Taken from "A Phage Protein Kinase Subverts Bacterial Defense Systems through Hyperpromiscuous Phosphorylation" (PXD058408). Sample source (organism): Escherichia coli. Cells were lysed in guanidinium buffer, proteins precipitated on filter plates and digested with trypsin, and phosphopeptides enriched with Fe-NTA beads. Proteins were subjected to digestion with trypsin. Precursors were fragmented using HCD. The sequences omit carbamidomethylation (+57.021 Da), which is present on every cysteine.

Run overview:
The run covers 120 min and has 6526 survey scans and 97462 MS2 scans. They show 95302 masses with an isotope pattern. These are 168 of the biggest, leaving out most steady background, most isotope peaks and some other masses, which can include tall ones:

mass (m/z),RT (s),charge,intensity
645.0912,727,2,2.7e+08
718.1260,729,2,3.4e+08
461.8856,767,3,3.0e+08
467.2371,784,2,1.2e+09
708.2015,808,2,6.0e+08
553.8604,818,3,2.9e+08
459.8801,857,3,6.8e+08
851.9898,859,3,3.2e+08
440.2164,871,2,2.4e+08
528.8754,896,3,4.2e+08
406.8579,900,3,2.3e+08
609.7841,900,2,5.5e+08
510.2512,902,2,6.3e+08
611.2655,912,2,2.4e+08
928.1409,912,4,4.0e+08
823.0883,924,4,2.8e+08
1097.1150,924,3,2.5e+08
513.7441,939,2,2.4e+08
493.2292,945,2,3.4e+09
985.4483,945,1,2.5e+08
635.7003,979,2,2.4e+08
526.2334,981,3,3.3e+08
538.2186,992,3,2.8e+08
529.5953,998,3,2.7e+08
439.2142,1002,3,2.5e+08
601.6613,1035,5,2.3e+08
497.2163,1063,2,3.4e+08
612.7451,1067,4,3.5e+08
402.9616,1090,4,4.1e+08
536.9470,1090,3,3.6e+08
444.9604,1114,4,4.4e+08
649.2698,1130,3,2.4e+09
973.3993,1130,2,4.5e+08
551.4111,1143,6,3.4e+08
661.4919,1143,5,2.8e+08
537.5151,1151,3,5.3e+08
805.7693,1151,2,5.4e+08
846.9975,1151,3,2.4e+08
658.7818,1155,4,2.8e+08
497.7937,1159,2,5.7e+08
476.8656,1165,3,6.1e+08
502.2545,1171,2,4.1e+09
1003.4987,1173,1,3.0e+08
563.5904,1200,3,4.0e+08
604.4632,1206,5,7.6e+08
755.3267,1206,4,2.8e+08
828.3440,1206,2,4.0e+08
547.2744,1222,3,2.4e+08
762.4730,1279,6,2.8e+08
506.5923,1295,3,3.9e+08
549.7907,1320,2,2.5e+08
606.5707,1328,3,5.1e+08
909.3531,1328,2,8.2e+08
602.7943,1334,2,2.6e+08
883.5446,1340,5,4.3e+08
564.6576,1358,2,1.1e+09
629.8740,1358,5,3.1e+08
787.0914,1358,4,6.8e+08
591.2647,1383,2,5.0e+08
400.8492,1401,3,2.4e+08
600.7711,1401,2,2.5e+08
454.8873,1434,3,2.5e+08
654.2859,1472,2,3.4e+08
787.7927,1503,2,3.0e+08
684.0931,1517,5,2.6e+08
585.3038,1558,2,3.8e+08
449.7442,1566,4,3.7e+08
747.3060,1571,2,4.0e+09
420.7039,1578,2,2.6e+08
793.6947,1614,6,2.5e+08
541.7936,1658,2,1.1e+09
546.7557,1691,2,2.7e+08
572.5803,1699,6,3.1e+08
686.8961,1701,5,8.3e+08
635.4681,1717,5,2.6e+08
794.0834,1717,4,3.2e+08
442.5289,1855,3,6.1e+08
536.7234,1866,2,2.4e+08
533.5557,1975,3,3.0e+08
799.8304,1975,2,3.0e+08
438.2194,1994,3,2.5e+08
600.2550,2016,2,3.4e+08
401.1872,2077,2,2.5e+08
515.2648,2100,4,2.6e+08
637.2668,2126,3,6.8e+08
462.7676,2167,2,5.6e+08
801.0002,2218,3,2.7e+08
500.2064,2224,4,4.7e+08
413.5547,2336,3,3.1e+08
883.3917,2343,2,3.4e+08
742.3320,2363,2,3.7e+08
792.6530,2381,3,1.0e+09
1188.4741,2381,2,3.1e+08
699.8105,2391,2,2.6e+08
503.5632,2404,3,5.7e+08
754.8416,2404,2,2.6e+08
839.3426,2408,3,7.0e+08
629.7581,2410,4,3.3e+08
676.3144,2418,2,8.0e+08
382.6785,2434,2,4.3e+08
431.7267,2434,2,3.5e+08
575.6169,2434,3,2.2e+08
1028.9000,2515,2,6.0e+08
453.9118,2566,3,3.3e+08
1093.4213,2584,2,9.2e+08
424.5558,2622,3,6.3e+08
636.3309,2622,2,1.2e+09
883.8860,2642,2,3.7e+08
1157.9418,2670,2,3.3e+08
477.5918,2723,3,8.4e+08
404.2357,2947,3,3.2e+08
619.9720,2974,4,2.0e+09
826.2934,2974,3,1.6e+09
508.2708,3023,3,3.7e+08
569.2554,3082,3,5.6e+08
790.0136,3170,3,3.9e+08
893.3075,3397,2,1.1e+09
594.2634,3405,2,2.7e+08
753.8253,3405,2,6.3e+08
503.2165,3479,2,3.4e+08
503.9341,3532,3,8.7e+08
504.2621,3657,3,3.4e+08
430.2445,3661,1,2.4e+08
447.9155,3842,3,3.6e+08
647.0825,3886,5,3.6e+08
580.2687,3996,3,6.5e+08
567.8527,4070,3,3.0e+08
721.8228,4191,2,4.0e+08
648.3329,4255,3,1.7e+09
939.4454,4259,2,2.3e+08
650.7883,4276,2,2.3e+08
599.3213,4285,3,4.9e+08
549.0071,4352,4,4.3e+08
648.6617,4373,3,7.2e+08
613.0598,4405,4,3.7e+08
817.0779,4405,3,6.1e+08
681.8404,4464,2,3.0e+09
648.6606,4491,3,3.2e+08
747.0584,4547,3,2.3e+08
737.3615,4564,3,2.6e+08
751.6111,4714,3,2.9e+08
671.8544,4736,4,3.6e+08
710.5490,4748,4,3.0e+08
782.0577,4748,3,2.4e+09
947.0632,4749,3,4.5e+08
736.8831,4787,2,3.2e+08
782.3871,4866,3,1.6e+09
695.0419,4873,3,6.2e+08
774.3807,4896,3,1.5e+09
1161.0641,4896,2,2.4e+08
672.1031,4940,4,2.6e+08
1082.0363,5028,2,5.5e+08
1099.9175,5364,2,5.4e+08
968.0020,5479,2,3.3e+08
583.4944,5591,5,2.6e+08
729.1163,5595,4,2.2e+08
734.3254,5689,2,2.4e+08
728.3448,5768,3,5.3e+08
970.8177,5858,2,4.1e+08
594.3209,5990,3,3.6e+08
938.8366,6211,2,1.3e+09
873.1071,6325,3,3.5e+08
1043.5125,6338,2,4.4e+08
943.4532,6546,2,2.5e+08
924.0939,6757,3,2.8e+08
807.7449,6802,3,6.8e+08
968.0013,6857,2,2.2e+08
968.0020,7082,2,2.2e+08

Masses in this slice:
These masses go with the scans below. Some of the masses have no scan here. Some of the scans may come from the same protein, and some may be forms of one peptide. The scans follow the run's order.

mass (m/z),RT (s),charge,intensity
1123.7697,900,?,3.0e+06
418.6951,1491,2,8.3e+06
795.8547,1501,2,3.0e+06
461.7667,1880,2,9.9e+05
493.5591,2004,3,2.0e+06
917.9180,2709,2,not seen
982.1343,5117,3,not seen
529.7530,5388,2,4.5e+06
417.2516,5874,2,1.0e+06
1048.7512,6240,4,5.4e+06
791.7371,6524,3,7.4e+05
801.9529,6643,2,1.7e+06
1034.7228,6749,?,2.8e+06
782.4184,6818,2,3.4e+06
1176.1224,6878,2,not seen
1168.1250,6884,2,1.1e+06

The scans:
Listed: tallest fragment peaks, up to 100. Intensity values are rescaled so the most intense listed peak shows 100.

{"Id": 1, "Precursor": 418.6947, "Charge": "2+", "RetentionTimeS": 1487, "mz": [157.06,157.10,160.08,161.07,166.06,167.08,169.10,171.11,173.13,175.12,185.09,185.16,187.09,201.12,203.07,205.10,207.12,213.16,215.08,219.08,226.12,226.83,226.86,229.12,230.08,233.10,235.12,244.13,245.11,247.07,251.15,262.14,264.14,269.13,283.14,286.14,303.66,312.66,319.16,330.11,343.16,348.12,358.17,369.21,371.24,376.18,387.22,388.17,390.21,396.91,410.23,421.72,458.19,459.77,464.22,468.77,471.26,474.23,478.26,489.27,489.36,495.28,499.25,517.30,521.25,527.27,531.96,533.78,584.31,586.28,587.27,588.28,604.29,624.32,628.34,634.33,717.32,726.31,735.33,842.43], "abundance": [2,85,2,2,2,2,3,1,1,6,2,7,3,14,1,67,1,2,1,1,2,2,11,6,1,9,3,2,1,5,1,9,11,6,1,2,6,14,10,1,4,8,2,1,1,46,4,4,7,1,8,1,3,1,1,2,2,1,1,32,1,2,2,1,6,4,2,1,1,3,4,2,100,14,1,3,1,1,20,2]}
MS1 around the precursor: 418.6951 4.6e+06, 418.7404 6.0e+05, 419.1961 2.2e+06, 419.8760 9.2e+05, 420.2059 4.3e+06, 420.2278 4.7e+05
Assignments:
262.14 y2+
319.16 y3+
376.18 y4+
489.27 y5+
604.29 y6+
735.33 y7+
233.10 b2+
348.12 b3+
244.13 y2-H2O+
245.11 y2-NH3+
358.17 y4-H2O+
471.26 y5-H2O+
586.28 y6-H2O+
587.27 y6-NH3+
717.32 y7-H2O+
215.08 b2-H2O+
330.11 b3-H2O+
205.10 a2+
171.11 internal IG
201.12 internal DI-CO
219.08 internal MD-CO
229.12 internal DI
230.08 internal GGD
247.07 internal MD
286.14 internal DIG
343.16 internal DIGG
Assignment: TMDIGGDK - high

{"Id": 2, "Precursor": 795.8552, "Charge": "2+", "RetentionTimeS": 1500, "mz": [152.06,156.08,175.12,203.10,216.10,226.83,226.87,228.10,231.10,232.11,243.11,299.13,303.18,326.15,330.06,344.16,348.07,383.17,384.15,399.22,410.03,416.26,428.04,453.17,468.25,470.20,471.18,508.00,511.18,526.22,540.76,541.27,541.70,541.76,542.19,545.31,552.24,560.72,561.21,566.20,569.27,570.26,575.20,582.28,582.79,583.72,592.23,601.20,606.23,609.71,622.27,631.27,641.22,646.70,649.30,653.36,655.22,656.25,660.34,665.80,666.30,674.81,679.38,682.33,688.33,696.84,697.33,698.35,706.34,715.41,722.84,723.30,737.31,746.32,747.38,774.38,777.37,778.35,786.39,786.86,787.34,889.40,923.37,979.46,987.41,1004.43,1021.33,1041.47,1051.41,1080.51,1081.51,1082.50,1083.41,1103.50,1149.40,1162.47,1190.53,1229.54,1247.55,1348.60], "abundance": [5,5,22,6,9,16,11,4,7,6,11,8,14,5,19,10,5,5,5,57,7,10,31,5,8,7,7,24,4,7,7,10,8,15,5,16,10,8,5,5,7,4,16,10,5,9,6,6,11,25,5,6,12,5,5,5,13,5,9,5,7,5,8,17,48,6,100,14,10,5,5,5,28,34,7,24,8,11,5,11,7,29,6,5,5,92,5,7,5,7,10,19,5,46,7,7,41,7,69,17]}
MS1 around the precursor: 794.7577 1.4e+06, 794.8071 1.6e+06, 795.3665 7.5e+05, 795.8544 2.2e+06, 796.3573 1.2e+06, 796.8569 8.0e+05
Assignments:
175.12 y1+
303.18 y2+
416.26 y3+
545.31 y4+
774.38 y6+
889.40 y7+
1004.43 y8+
1103.50 y9+
1190.53 y10+
1247.55 y11+
1348.60 y12+
674.81 y12++
243.11 b3+
344.16 b4+
987.41 y8-NH3+
1229.54 y11-H2O+
665.80 y12-H2O++
326.15 b4-H2O+
383.17 b5-H2O+
384.15 b5-NH3+
470.20 b6-H2O+
471.18 b6-NH3+
569.27 b7-H2O+
570.26 b7-NH3+
787.34 parent-NH3++
666.30 y12-H2O++ isotope
Assignment: AGNTGSVDDNDEIQR - high

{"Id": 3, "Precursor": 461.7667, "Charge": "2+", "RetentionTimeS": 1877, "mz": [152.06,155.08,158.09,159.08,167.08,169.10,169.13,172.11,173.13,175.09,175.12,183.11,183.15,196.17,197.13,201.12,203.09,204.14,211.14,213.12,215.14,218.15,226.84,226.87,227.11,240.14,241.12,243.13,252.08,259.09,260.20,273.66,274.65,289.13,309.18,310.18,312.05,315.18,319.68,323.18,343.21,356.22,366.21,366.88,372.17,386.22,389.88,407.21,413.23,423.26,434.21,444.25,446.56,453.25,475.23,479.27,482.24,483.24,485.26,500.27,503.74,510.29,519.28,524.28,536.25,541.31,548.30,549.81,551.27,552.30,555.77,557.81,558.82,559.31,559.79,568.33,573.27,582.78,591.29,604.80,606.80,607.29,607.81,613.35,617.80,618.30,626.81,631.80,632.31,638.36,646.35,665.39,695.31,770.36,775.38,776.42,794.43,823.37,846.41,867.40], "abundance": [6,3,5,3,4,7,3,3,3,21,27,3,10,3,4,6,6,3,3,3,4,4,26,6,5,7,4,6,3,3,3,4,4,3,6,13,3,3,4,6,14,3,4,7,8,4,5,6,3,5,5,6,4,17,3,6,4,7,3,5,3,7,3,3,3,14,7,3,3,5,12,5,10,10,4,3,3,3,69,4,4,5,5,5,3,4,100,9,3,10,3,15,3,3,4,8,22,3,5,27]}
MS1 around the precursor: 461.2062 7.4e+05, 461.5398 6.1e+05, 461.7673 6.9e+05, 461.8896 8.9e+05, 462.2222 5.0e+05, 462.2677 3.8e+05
Assignments:
310.18 y2+
423.26 y3+
552.30 y4+
665.39 y5+
794.43 y6+
500.27 b4+
613.35 b5+
776.42 b6+
240.14 b2-H2O+
241.12 b2-NH3+
483.24 b4-NH3+
453.25 parent-NH3++
Assignment: KEIEIYK - fairly high

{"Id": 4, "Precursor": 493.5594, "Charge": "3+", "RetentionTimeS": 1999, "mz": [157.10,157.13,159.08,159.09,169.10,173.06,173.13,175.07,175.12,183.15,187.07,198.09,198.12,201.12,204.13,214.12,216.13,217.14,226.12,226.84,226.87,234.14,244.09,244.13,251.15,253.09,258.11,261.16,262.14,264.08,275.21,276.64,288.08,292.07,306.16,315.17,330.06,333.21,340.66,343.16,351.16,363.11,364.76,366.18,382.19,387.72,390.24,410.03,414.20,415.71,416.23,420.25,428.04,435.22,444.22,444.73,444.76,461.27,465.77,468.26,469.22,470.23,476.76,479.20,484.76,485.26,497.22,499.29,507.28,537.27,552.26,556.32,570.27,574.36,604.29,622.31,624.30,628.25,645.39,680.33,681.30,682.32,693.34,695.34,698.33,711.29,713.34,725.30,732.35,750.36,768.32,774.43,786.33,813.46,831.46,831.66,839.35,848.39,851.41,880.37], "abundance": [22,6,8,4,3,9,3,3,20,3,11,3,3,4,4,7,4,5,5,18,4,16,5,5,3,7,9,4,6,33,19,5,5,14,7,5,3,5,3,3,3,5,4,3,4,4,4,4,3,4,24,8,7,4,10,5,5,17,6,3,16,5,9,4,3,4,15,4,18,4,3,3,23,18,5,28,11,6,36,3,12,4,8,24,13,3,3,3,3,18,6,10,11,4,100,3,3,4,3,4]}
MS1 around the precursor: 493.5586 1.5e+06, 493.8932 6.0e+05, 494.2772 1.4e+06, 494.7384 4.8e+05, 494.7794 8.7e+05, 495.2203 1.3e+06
Assignments:
234.14 y2+
333.21 y3+
420.25 y4+
507.28 y5+
622.31 y6+
693.34 y7+
750.36 y8+
851.41 y9+
382.19 b3+
497.22 b4+
786.33 b7+
216.13 y2-H2O+
604.29 y6-H2O+
732.35 y8-H2O+
479.20 b4-H2O+
711.29 b6-H2O+
768.32 b7-H2O+
839.35 b8-H2O+
217.14 a2+
Assignment: MLHDMTGADSSVSK - high

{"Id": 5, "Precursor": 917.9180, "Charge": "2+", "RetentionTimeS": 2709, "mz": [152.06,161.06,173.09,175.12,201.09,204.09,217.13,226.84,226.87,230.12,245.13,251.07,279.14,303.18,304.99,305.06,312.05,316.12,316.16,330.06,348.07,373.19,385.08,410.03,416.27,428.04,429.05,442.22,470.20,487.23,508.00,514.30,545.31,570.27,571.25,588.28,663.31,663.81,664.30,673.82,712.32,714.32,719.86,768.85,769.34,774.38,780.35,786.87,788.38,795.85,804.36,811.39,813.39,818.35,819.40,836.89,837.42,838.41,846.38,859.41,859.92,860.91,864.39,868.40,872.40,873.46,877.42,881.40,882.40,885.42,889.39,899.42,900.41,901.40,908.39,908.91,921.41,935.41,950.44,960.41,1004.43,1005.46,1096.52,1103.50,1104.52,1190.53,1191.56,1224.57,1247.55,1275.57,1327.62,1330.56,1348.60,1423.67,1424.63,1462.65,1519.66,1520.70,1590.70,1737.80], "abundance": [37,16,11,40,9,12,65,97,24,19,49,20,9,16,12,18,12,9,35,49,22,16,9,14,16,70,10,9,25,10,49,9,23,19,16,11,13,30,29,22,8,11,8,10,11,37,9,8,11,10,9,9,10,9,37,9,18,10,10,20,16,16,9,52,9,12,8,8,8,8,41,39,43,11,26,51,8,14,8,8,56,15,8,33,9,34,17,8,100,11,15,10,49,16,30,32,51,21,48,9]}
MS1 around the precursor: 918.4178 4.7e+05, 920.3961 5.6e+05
Relative to scan 2, this peptide measures about 244.13 Da heavier. Recurring here: scan 2's y4+, y6+, y7+, y8+, y9+, y10+, y11+ and y12+. Moved by the same mass: that scan's b3+ to 487.23 (b5+ here), b4+ to 588.28 (b6+ here).
Assignments:
175.12 y1+
303.18 y2+
416.27 y3+
545.31 y4+
774.38 y6+
889.39 y7+
1004.43 y8+
1103.50 y9+
1190.53 y10+
1247.55 y11+
1348.60 y12+
1462.65 y13+
1519.66 y14+
1590.70 y15+
795.85 y15++
1737.80 y16+
245.13 b2+
316.16 b3+
373.19 b4+
487.23 b5+
588.28 b6+
470.20 b5-NH3+
570.27 b6-H2O+
571.25 b6-NH3+
714.32 b8-H2O+
813.39 b9-H2O+
217.13 a2+
908.91 parent-H2O++
Assignment: PFAGNTGSVDDNDEIQR - high

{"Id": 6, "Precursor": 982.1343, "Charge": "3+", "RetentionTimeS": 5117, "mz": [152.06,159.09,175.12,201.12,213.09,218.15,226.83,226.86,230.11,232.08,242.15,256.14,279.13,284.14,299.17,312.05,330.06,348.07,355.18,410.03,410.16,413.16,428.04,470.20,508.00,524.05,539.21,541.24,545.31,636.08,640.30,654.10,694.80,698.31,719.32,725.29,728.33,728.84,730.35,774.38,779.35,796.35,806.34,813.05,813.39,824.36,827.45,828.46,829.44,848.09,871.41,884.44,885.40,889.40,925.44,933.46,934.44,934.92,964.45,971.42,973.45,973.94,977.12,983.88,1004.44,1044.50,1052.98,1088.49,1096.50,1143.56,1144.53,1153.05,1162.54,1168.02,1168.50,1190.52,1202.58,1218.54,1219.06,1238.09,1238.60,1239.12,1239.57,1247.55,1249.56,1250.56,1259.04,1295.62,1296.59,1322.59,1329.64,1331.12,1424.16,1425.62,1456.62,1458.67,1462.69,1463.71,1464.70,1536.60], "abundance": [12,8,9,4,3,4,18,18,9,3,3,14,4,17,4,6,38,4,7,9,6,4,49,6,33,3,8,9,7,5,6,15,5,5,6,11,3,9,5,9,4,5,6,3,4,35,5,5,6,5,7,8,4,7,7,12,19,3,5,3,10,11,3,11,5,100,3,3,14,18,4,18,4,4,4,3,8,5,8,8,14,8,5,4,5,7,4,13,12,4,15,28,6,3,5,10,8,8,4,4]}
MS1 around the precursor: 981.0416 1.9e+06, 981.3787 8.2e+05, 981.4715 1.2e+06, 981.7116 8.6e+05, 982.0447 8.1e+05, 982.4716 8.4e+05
Against scan 5, this peptide measures about 1109.56 Da heavier. The peaks in common include that scan's y1+, y4+, y6+, y7+, y8+, y10+ and y11+.
Assignments:
175.12 y1+
545.31 y4+
774.38 y6+
889.40 y7+
1004.44 y8+
1190.52 y10+
1247.55 y11+
1052.98 y19++
1096.50 y20++
1153.05 y21++
1202.58 y22++
1238.09 y23++
1295.62 y24++
1331.12 y25++
1424.16 y26++
284.14 b2+
355.18 b3+
470.20 b4+
541.24 b5+
640.30 b6+
871.41 y7-H2O+
1144.53 y21-NH3++
1322.59 y25-NH3++
256.14 a2+
159.09 imm. W
1238.60 y23++ isotope
Assignment: PWADAVISNRPFAGNTGSVDDNDEIQR - high

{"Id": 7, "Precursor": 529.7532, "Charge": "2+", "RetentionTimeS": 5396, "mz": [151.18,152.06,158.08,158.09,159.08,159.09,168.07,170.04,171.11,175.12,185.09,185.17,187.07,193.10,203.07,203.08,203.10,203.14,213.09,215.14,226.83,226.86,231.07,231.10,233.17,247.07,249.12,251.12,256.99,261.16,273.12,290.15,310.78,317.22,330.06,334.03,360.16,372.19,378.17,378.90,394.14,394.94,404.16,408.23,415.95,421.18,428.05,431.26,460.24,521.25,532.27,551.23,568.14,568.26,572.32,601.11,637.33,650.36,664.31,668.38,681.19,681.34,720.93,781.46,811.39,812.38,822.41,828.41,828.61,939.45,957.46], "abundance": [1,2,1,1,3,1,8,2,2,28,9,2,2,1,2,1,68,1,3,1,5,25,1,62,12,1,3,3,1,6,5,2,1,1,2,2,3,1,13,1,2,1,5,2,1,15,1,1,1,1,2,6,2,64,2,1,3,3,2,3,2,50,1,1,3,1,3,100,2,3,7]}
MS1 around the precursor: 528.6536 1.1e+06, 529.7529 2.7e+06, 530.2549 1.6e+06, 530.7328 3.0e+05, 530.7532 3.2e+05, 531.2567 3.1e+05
Assignments:
175.12 y1+
290.15 y2+
421.18 y3+
568.26 y4+
681.34 y5+
828.41 y6+
231.10 b2+
378.17 b3+
158.09 y1-NH3+
273.12 y2-NH3+
404.16 y3-NH3+
551.23 y4-NH3+
664.31 y5-NH3+
811.39 y6-NH3+
939.45 y7-H2O+
213.09 b2-H2O+
360.16 b3-H2O+
203.10 a2+
233.17 internal FL-CO
247.07 internal MD
261.16 internal FL
394.14 internal FMD
408.23 internal FLF
Assignment: TEFLFMDR - high

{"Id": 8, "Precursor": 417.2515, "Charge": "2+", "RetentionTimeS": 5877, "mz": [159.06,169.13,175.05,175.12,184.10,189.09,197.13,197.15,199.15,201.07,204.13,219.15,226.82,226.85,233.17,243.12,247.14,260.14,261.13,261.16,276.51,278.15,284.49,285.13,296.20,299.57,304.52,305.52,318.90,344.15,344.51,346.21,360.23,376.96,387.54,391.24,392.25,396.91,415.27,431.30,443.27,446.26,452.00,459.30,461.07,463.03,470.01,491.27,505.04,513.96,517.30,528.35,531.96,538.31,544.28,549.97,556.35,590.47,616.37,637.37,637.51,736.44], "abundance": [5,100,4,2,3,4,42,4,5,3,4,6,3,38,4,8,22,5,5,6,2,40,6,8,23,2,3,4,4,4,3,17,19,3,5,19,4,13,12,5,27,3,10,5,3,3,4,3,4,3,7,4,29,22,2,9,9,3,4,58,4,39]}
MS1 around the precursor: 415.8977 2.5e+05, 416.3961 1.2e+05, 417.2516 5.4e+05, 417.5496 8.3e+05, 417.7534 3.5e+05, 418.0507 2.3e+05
Assignments: nothing assigned
Assignment: no peptide assigned

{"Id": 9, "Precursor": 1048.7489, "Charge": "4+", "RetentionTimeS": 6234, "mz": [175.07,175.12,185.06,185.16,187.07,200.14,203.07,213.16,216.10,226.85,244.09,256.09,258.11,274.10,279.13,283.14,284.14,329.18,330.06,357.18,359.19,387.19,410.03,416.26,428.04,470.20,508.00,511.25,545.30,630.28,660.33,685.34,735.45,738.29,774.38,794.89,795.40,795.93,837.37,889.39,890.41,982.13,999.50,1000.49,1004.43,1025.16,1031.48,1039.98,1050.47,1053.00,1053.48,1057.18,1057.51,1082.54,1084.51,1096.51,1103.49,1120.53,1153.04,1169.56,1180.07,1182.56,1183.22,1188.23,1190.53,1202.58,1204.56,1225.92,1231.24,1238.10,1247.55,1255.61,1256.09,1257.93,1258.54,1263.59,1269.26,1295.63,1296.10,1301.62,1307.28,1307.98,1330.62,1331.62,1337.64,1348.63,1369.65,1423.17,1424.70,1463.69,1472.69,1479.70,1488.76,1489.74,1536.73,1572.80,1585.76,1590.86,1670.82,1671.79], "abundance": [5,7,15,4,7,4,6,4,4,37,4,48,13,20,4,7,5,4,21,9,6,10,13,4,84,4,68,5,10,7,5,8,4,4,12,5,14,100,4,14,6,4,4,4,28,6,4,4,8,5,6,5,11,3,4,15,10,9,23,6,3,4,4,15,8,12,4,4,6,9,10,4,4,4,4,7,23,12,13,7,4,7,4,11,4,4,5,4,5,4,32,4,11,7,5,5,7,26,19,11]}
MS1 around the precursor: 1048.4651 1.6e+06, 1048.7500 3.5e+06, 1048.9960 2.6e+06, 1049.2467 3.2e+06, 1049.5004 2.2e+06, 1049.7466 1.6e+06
Compared with scan 6, this peptide measures about 1247.59 Da heavier. The peaks in common include scan 6's y8+, y10+, y11+, y20++, y21++, y22++, y23++ and y24++.
Assignments:
175.12 y1+
416.26 y3+
545.30 y4+
660.33 y5+
774.38 y6+
889.39 y7+
1004.43 y8+
1103.49 y9+
1190.53 y10+
1247.55 y11+
1096.51 y20++
1153.04 y21++
1202.58 y22++
1238.10 y23++
1295.63 y24++
1472.69 y27++
982.13 y27+++
1536.73 y28++
1188.23 y33+++
1231.24 y34+++
1269.26 y35+++
1330.62 y37+++
203.07 b2+
274.10 b3+
387.19 b4+
630.28 b6+
1301.62 b24++
1463.69 y27-H2O++
1670.82 y31-H2O++
185.06 b2-H2O+
256.09 b3-H2O+
175.07 a2+
359.19 a4+
258.11 internal ADA
357.18 internal INE
470.20 internal PWAD
Assignment: DSAINEGFNTAKPWADAVISNRPFAGNTGSVDDNDEIQR - high

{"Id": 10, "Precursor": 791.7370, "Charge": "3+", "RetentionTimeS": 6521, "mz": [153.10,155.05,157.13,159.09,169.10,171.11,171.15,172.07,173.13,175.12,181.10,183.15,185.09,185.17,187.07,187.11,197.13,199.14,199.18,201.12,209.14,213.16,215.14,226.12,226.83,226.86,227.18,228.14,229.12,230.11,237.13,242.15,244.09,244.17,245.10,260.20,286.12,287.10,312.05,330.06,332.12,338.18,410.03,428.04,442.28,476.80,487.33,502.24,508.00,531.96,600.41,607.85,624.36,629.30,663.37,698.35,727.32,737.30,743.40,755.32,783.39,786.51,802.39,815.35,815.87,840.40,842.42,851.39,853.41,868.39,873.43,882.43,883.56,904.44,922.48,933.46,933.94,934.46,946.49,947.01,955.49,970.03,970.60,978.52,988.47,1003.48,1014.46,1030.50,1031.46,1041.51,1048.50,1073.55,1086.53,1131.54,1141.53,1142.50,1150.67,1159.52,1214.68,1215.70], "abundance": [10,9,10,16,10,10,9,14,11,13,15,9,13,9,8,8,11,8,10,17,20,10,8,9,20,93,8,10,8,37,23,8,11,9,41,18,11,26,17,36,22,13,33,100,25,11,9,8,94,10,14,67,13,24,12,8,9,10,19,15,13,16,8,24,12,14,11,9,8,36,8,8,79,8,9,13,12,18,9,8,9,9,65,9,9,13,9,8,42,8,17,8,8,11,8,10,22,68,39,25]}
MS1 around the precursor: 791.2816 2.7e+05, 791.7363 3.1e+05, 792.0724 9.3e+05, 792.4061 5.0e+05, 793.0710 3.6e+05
Assignments:
260.20 y2+
487.33 y4+
244.17 y4++
600.41 y5+
786.51 y7+
883.56 y8+
442.28 y8++
970.60 y9+
1214.68 y11+
607.85 y11++
172.07 b2+
287.10 b3+
755.32 b7+
868.39 b8+
1031.46 b9+
1159.52 b10+
476.80 y9-H2O++
663.37 y12-NH3++
970.03 y17-NH3++
155.05 b2-NH3+
737.30 b7-H2O+
1142.50 b10-NH3+
1048.50 b19-H2O++
727.32 a7+
840.40 a8+
332.12 internal PM[Oxidation]S
338.18 internal ISH
Assignment: GNDMISHLYQPM[Oxidation]SPSVLNLIK - high

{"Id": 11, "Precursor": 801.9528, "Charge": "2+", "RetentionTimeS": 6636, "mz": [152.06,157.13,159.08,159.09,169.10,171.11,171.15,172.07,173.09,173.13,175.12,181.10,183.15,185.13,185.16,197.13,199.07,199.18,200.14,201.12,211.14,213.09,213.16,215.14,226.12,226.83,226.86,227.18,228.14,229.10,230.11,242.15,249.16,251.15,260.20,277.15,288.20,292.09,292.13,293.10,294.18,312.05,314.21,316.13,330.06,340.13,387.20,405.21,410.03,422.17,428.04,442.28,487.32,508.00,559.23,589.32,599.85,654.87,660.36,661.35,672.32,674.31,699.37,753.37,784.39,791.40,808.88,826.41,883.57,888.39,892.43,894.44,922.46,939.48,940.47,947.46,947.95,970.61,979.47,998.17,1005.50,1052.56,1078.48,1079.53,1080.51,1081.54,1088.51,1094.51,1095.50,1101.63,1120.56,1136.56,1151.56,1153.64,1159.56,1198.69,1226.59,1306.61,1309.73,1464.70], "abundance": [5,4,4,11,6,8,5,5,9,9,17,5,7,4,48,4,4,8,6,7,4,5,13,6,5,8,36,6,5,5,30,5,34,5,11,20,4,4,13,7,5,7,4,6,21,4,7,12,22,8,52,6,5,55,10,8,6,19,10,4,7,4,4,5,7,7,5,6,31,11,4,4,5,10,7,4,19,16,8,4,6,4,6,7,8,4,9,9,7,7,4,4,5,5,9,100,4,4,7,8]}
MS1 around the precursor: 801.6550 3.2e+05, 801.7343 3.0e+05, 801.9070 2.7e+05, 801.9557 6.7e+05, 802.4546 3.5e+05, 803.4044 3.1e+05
Relative to scan 10, this peptide measures about 770.30 Da lighter. Shared peaks include scan 10's y2+, y4+, y8+, y8++ and y9+.
Assignments:
260.20 y2+
487.32 y4+
883.57 y8+
442.28 y8++
970.61 y9+
1101.63 y10+
1198.69 y11+
599.85 y11++
277.15 b2+
405.21 b3+
1309.73 y12-NH3+
654.87 y12-H2O++
387.20 b3-H2O+
249.16 a2+
316.13 internal PMS
Assignment: LYQPMSPSVLNLIK - high

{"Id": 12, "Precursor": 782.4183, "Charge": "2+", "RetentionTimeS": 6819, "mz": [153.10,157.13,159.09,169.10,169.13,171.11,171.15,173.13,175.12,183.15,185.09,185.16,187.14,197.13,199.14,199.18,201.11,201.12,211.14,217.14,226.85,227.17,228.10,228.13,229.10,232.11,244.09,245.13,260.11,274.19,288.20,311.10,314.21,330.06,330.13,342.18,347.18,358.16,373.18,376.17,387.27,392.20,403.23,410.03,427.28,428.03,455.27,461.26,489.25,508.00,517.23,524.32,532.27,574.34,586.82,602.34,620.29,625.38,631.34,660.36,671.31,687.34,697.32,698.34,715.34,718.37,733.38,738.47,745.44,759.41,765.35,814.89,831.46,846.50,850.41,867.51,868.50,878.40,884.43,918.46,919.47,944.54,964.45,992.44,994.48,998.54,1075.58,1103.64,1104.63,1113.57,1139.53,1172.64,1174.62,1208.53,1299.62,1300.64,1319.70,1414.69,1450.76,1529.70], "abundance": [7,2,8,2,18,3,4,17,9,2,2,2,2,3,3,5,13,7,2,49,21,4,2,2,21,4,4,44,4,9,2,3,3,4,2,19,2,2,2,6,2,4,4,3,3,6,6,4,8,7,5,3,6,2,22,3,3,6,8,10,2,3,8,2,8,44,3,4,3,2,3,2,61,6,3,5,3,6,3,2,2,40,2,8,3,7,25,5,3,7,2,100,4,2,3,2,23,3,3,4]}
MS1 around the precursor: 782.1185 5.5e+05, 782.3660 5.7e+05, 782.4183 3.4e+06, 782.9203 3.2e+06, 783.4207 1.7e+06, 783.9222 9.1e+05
Assignments:
175.12 y1+
274.19 y2+
403.23 y3+
532.27 y4+
631.34 y5+
718.37 y6+
831.46 y7+
944.54 y8+
1075.58 y9+
1172.64 y10+
586.82 y10++
1319.70 y11+
660.36 y11++
245.13 b2+
392.20 b3+
489.25 b4+
620.29 b5+
733.38 b6+
217.14 a2+
461.26 a4+
173.13 internal IS-CO
199.18 internal II-CO
201.11 internal PM-CO
201.12 internal IS
227.17 internal II
229.10 internal PM
314.21 internal IIS
342.18 internal PMI
358.16 internal VEE
376.17 internal MFP
455.27 internal PMII
Assignment: IMFPMIISVEEVR - high

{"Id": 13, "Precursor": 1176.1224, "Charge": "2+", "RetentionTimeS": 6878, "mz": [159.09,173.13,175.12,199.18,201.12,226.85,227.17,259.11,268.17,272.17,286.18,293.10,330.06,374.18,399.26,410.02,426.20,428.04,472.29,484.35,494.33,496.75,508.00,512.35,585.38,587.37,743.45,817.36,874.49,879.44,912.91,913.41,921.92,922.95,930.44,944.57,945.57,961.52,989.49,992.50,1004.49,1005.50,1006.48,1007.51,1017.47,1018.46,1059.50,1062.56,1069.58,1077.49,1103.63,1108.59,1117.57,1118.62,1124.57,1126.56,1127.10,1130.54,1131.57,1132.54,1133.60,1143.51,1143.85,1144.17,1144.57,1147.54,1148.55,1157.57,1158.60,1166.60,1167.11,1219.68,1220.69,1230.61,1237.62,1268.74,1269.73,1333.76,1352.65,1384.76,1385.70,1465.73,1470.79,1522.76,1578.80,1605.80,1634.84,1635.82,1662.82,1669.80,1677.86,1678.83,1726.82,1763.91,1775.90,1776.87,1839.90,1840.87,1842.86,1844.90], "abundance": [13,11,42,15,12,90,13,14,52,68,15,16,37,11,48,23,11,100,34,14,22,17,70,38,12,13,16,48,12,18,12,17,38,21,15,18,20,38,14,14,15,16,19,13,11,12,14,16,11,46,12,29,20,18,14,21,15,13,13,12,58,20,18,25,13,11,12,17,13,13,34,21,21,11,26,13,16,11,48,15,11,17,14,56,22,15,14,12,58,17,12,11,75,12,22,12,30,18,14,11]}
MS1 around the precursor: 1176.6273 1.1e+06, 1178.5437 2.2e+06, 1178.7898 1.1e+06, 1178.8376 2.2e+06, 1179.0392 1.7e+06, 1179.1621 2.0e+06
Assignments:
175.12 y1+
272.17 y2+
472.29 y4+
585.38 y5+
743.45 y7+
874.49 y8+
961.52 y9+
1108.59 y10+
1237.62 y11+
1352.65 y12+
1465.73 y13+
1522.76 y14+
1669.80 y15+
1726.82 y16+
1839.90 y17+
286.18 b3+
399.26 b4+
512.35 b5+
1605.80 y15-CH4SO+
1662.82 y16-CH4SO+
1775.90 y17-CH4SO+
268.17 b3-H2O+
494.33 b5-H2O+
484.35 a5+
1167.11 parent-H2O++
Assignment: ATLLLLGM[Oxidation]GLDEFSMSAISIPR - high

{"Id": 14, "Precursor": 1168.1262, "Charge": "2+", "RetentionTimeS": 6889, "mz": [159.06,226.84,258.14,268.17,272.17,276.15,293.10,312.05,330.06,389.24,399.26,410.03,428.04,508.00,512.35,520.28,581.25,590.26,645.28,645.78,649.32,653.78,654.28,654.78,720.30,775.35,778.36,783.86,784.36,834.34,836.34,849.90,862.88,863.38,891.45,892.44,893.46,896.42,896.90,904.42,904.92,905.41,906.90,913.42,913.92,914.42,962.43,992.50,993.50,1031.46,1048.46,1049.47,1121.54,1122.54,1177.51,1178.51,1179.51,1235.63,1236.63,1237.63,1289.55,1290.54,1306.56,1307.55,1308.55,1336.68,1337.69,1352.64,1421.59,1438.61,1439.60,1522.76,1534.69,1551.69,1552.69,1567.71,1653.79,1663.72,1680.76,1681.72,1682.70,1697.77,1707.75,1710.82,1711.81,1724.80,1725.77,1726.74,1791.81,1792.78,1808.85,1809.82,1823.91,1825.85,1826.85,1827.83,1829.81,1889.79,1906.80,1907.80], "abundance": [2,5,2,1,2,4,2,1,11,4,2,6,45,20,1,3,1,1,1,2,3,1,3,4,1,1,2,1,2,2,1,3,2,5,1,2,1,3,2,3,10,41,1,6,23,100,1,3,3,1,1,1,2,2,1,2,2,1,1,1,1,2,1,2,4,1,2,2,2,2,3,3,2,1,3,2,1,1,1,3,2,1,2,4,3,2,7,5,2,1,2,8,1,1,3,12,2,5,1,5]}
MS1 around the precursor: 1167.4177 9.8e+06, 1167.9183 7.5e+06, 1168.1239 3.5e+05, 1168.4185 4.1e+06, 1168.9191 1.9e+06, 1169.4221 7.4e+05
Compared with scan 13, the neutral mass is about 15.99 Da lighter. Recurring here: that scan's b4+, b5+, y2+, y11+, y12+ and y14+. Moved by the same mass: scan 13's y15+ to 1653.79, y16+ to 1710.82, y17+ to 1823.91.
Assignments:
272.17 y2+
1237.63 y11+
1352.64 y12+
1522.76 y14+
1653.79 y15+
1710.82 y16+
1823.91 y17+
399.26 b4+
512.35 b5+
268.17 b3-H2O+
Assignment: ATLLLLGMGLDEFSMSAISIPR - fairly high

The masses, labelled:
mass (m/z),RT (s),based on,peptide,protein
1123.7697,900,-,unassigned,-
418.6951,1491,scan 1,TMDIGGDK,ptsI (or a close relative)
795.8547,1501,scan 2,AGNTGSVDDNDEIQR,ybhC
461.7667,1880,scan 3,KEIEIYK,ptsI
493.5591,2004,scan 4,MLHDMTGADSSVSK,yheO
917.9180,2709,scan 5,PFAGNTGSVDDNDEIQR,ybhC
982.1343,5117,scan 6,PWADAVISNRPFAGNTGSVDDNDEIQR,ybhC
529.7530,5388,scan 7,TEFLFMDR,ptsI
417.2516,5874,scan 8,unassigned,-
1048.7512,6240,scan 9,DSAINEGFNTAKPWADAVISNRPFAGNTGSVDDNDEIQR,ybhC
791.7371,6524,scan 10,GNDMISHLYQPM[Oxidation]SPSVLNLIK,ptsI
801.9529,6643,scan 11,LYQPMSPSVLNLIK,ptsI
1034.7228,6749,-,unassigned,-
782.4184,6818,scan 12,IMFPMIISVEEVR,ptsI
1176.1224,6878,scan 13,ATLLLLGM[Oxidation]GLDEFSMSAISIPR,ptsI
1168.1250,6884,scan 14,ATLLLLGMGLDEFSMSAISIPR,ptsI

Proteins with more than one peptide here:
- Scans 1, 3, 7, 10, 11, 12, 13 and 14: 7 peptides of Phosphoenolpyruvate-protein phosphotransferase (ptsI, P08839). These scans cover residues 297-304, 333-340, 388-400, 404-410, 466-486 and 511-532 of its 575 residues. 1 of the peptides could also come from a close relative.
- Scans 2, 5, 6 and 9: 4 peptides of Putative acyl-CoA thioester hydrolase YbhC (ybhC, P46130). These scans cover residues 361-399 of its 427 residues.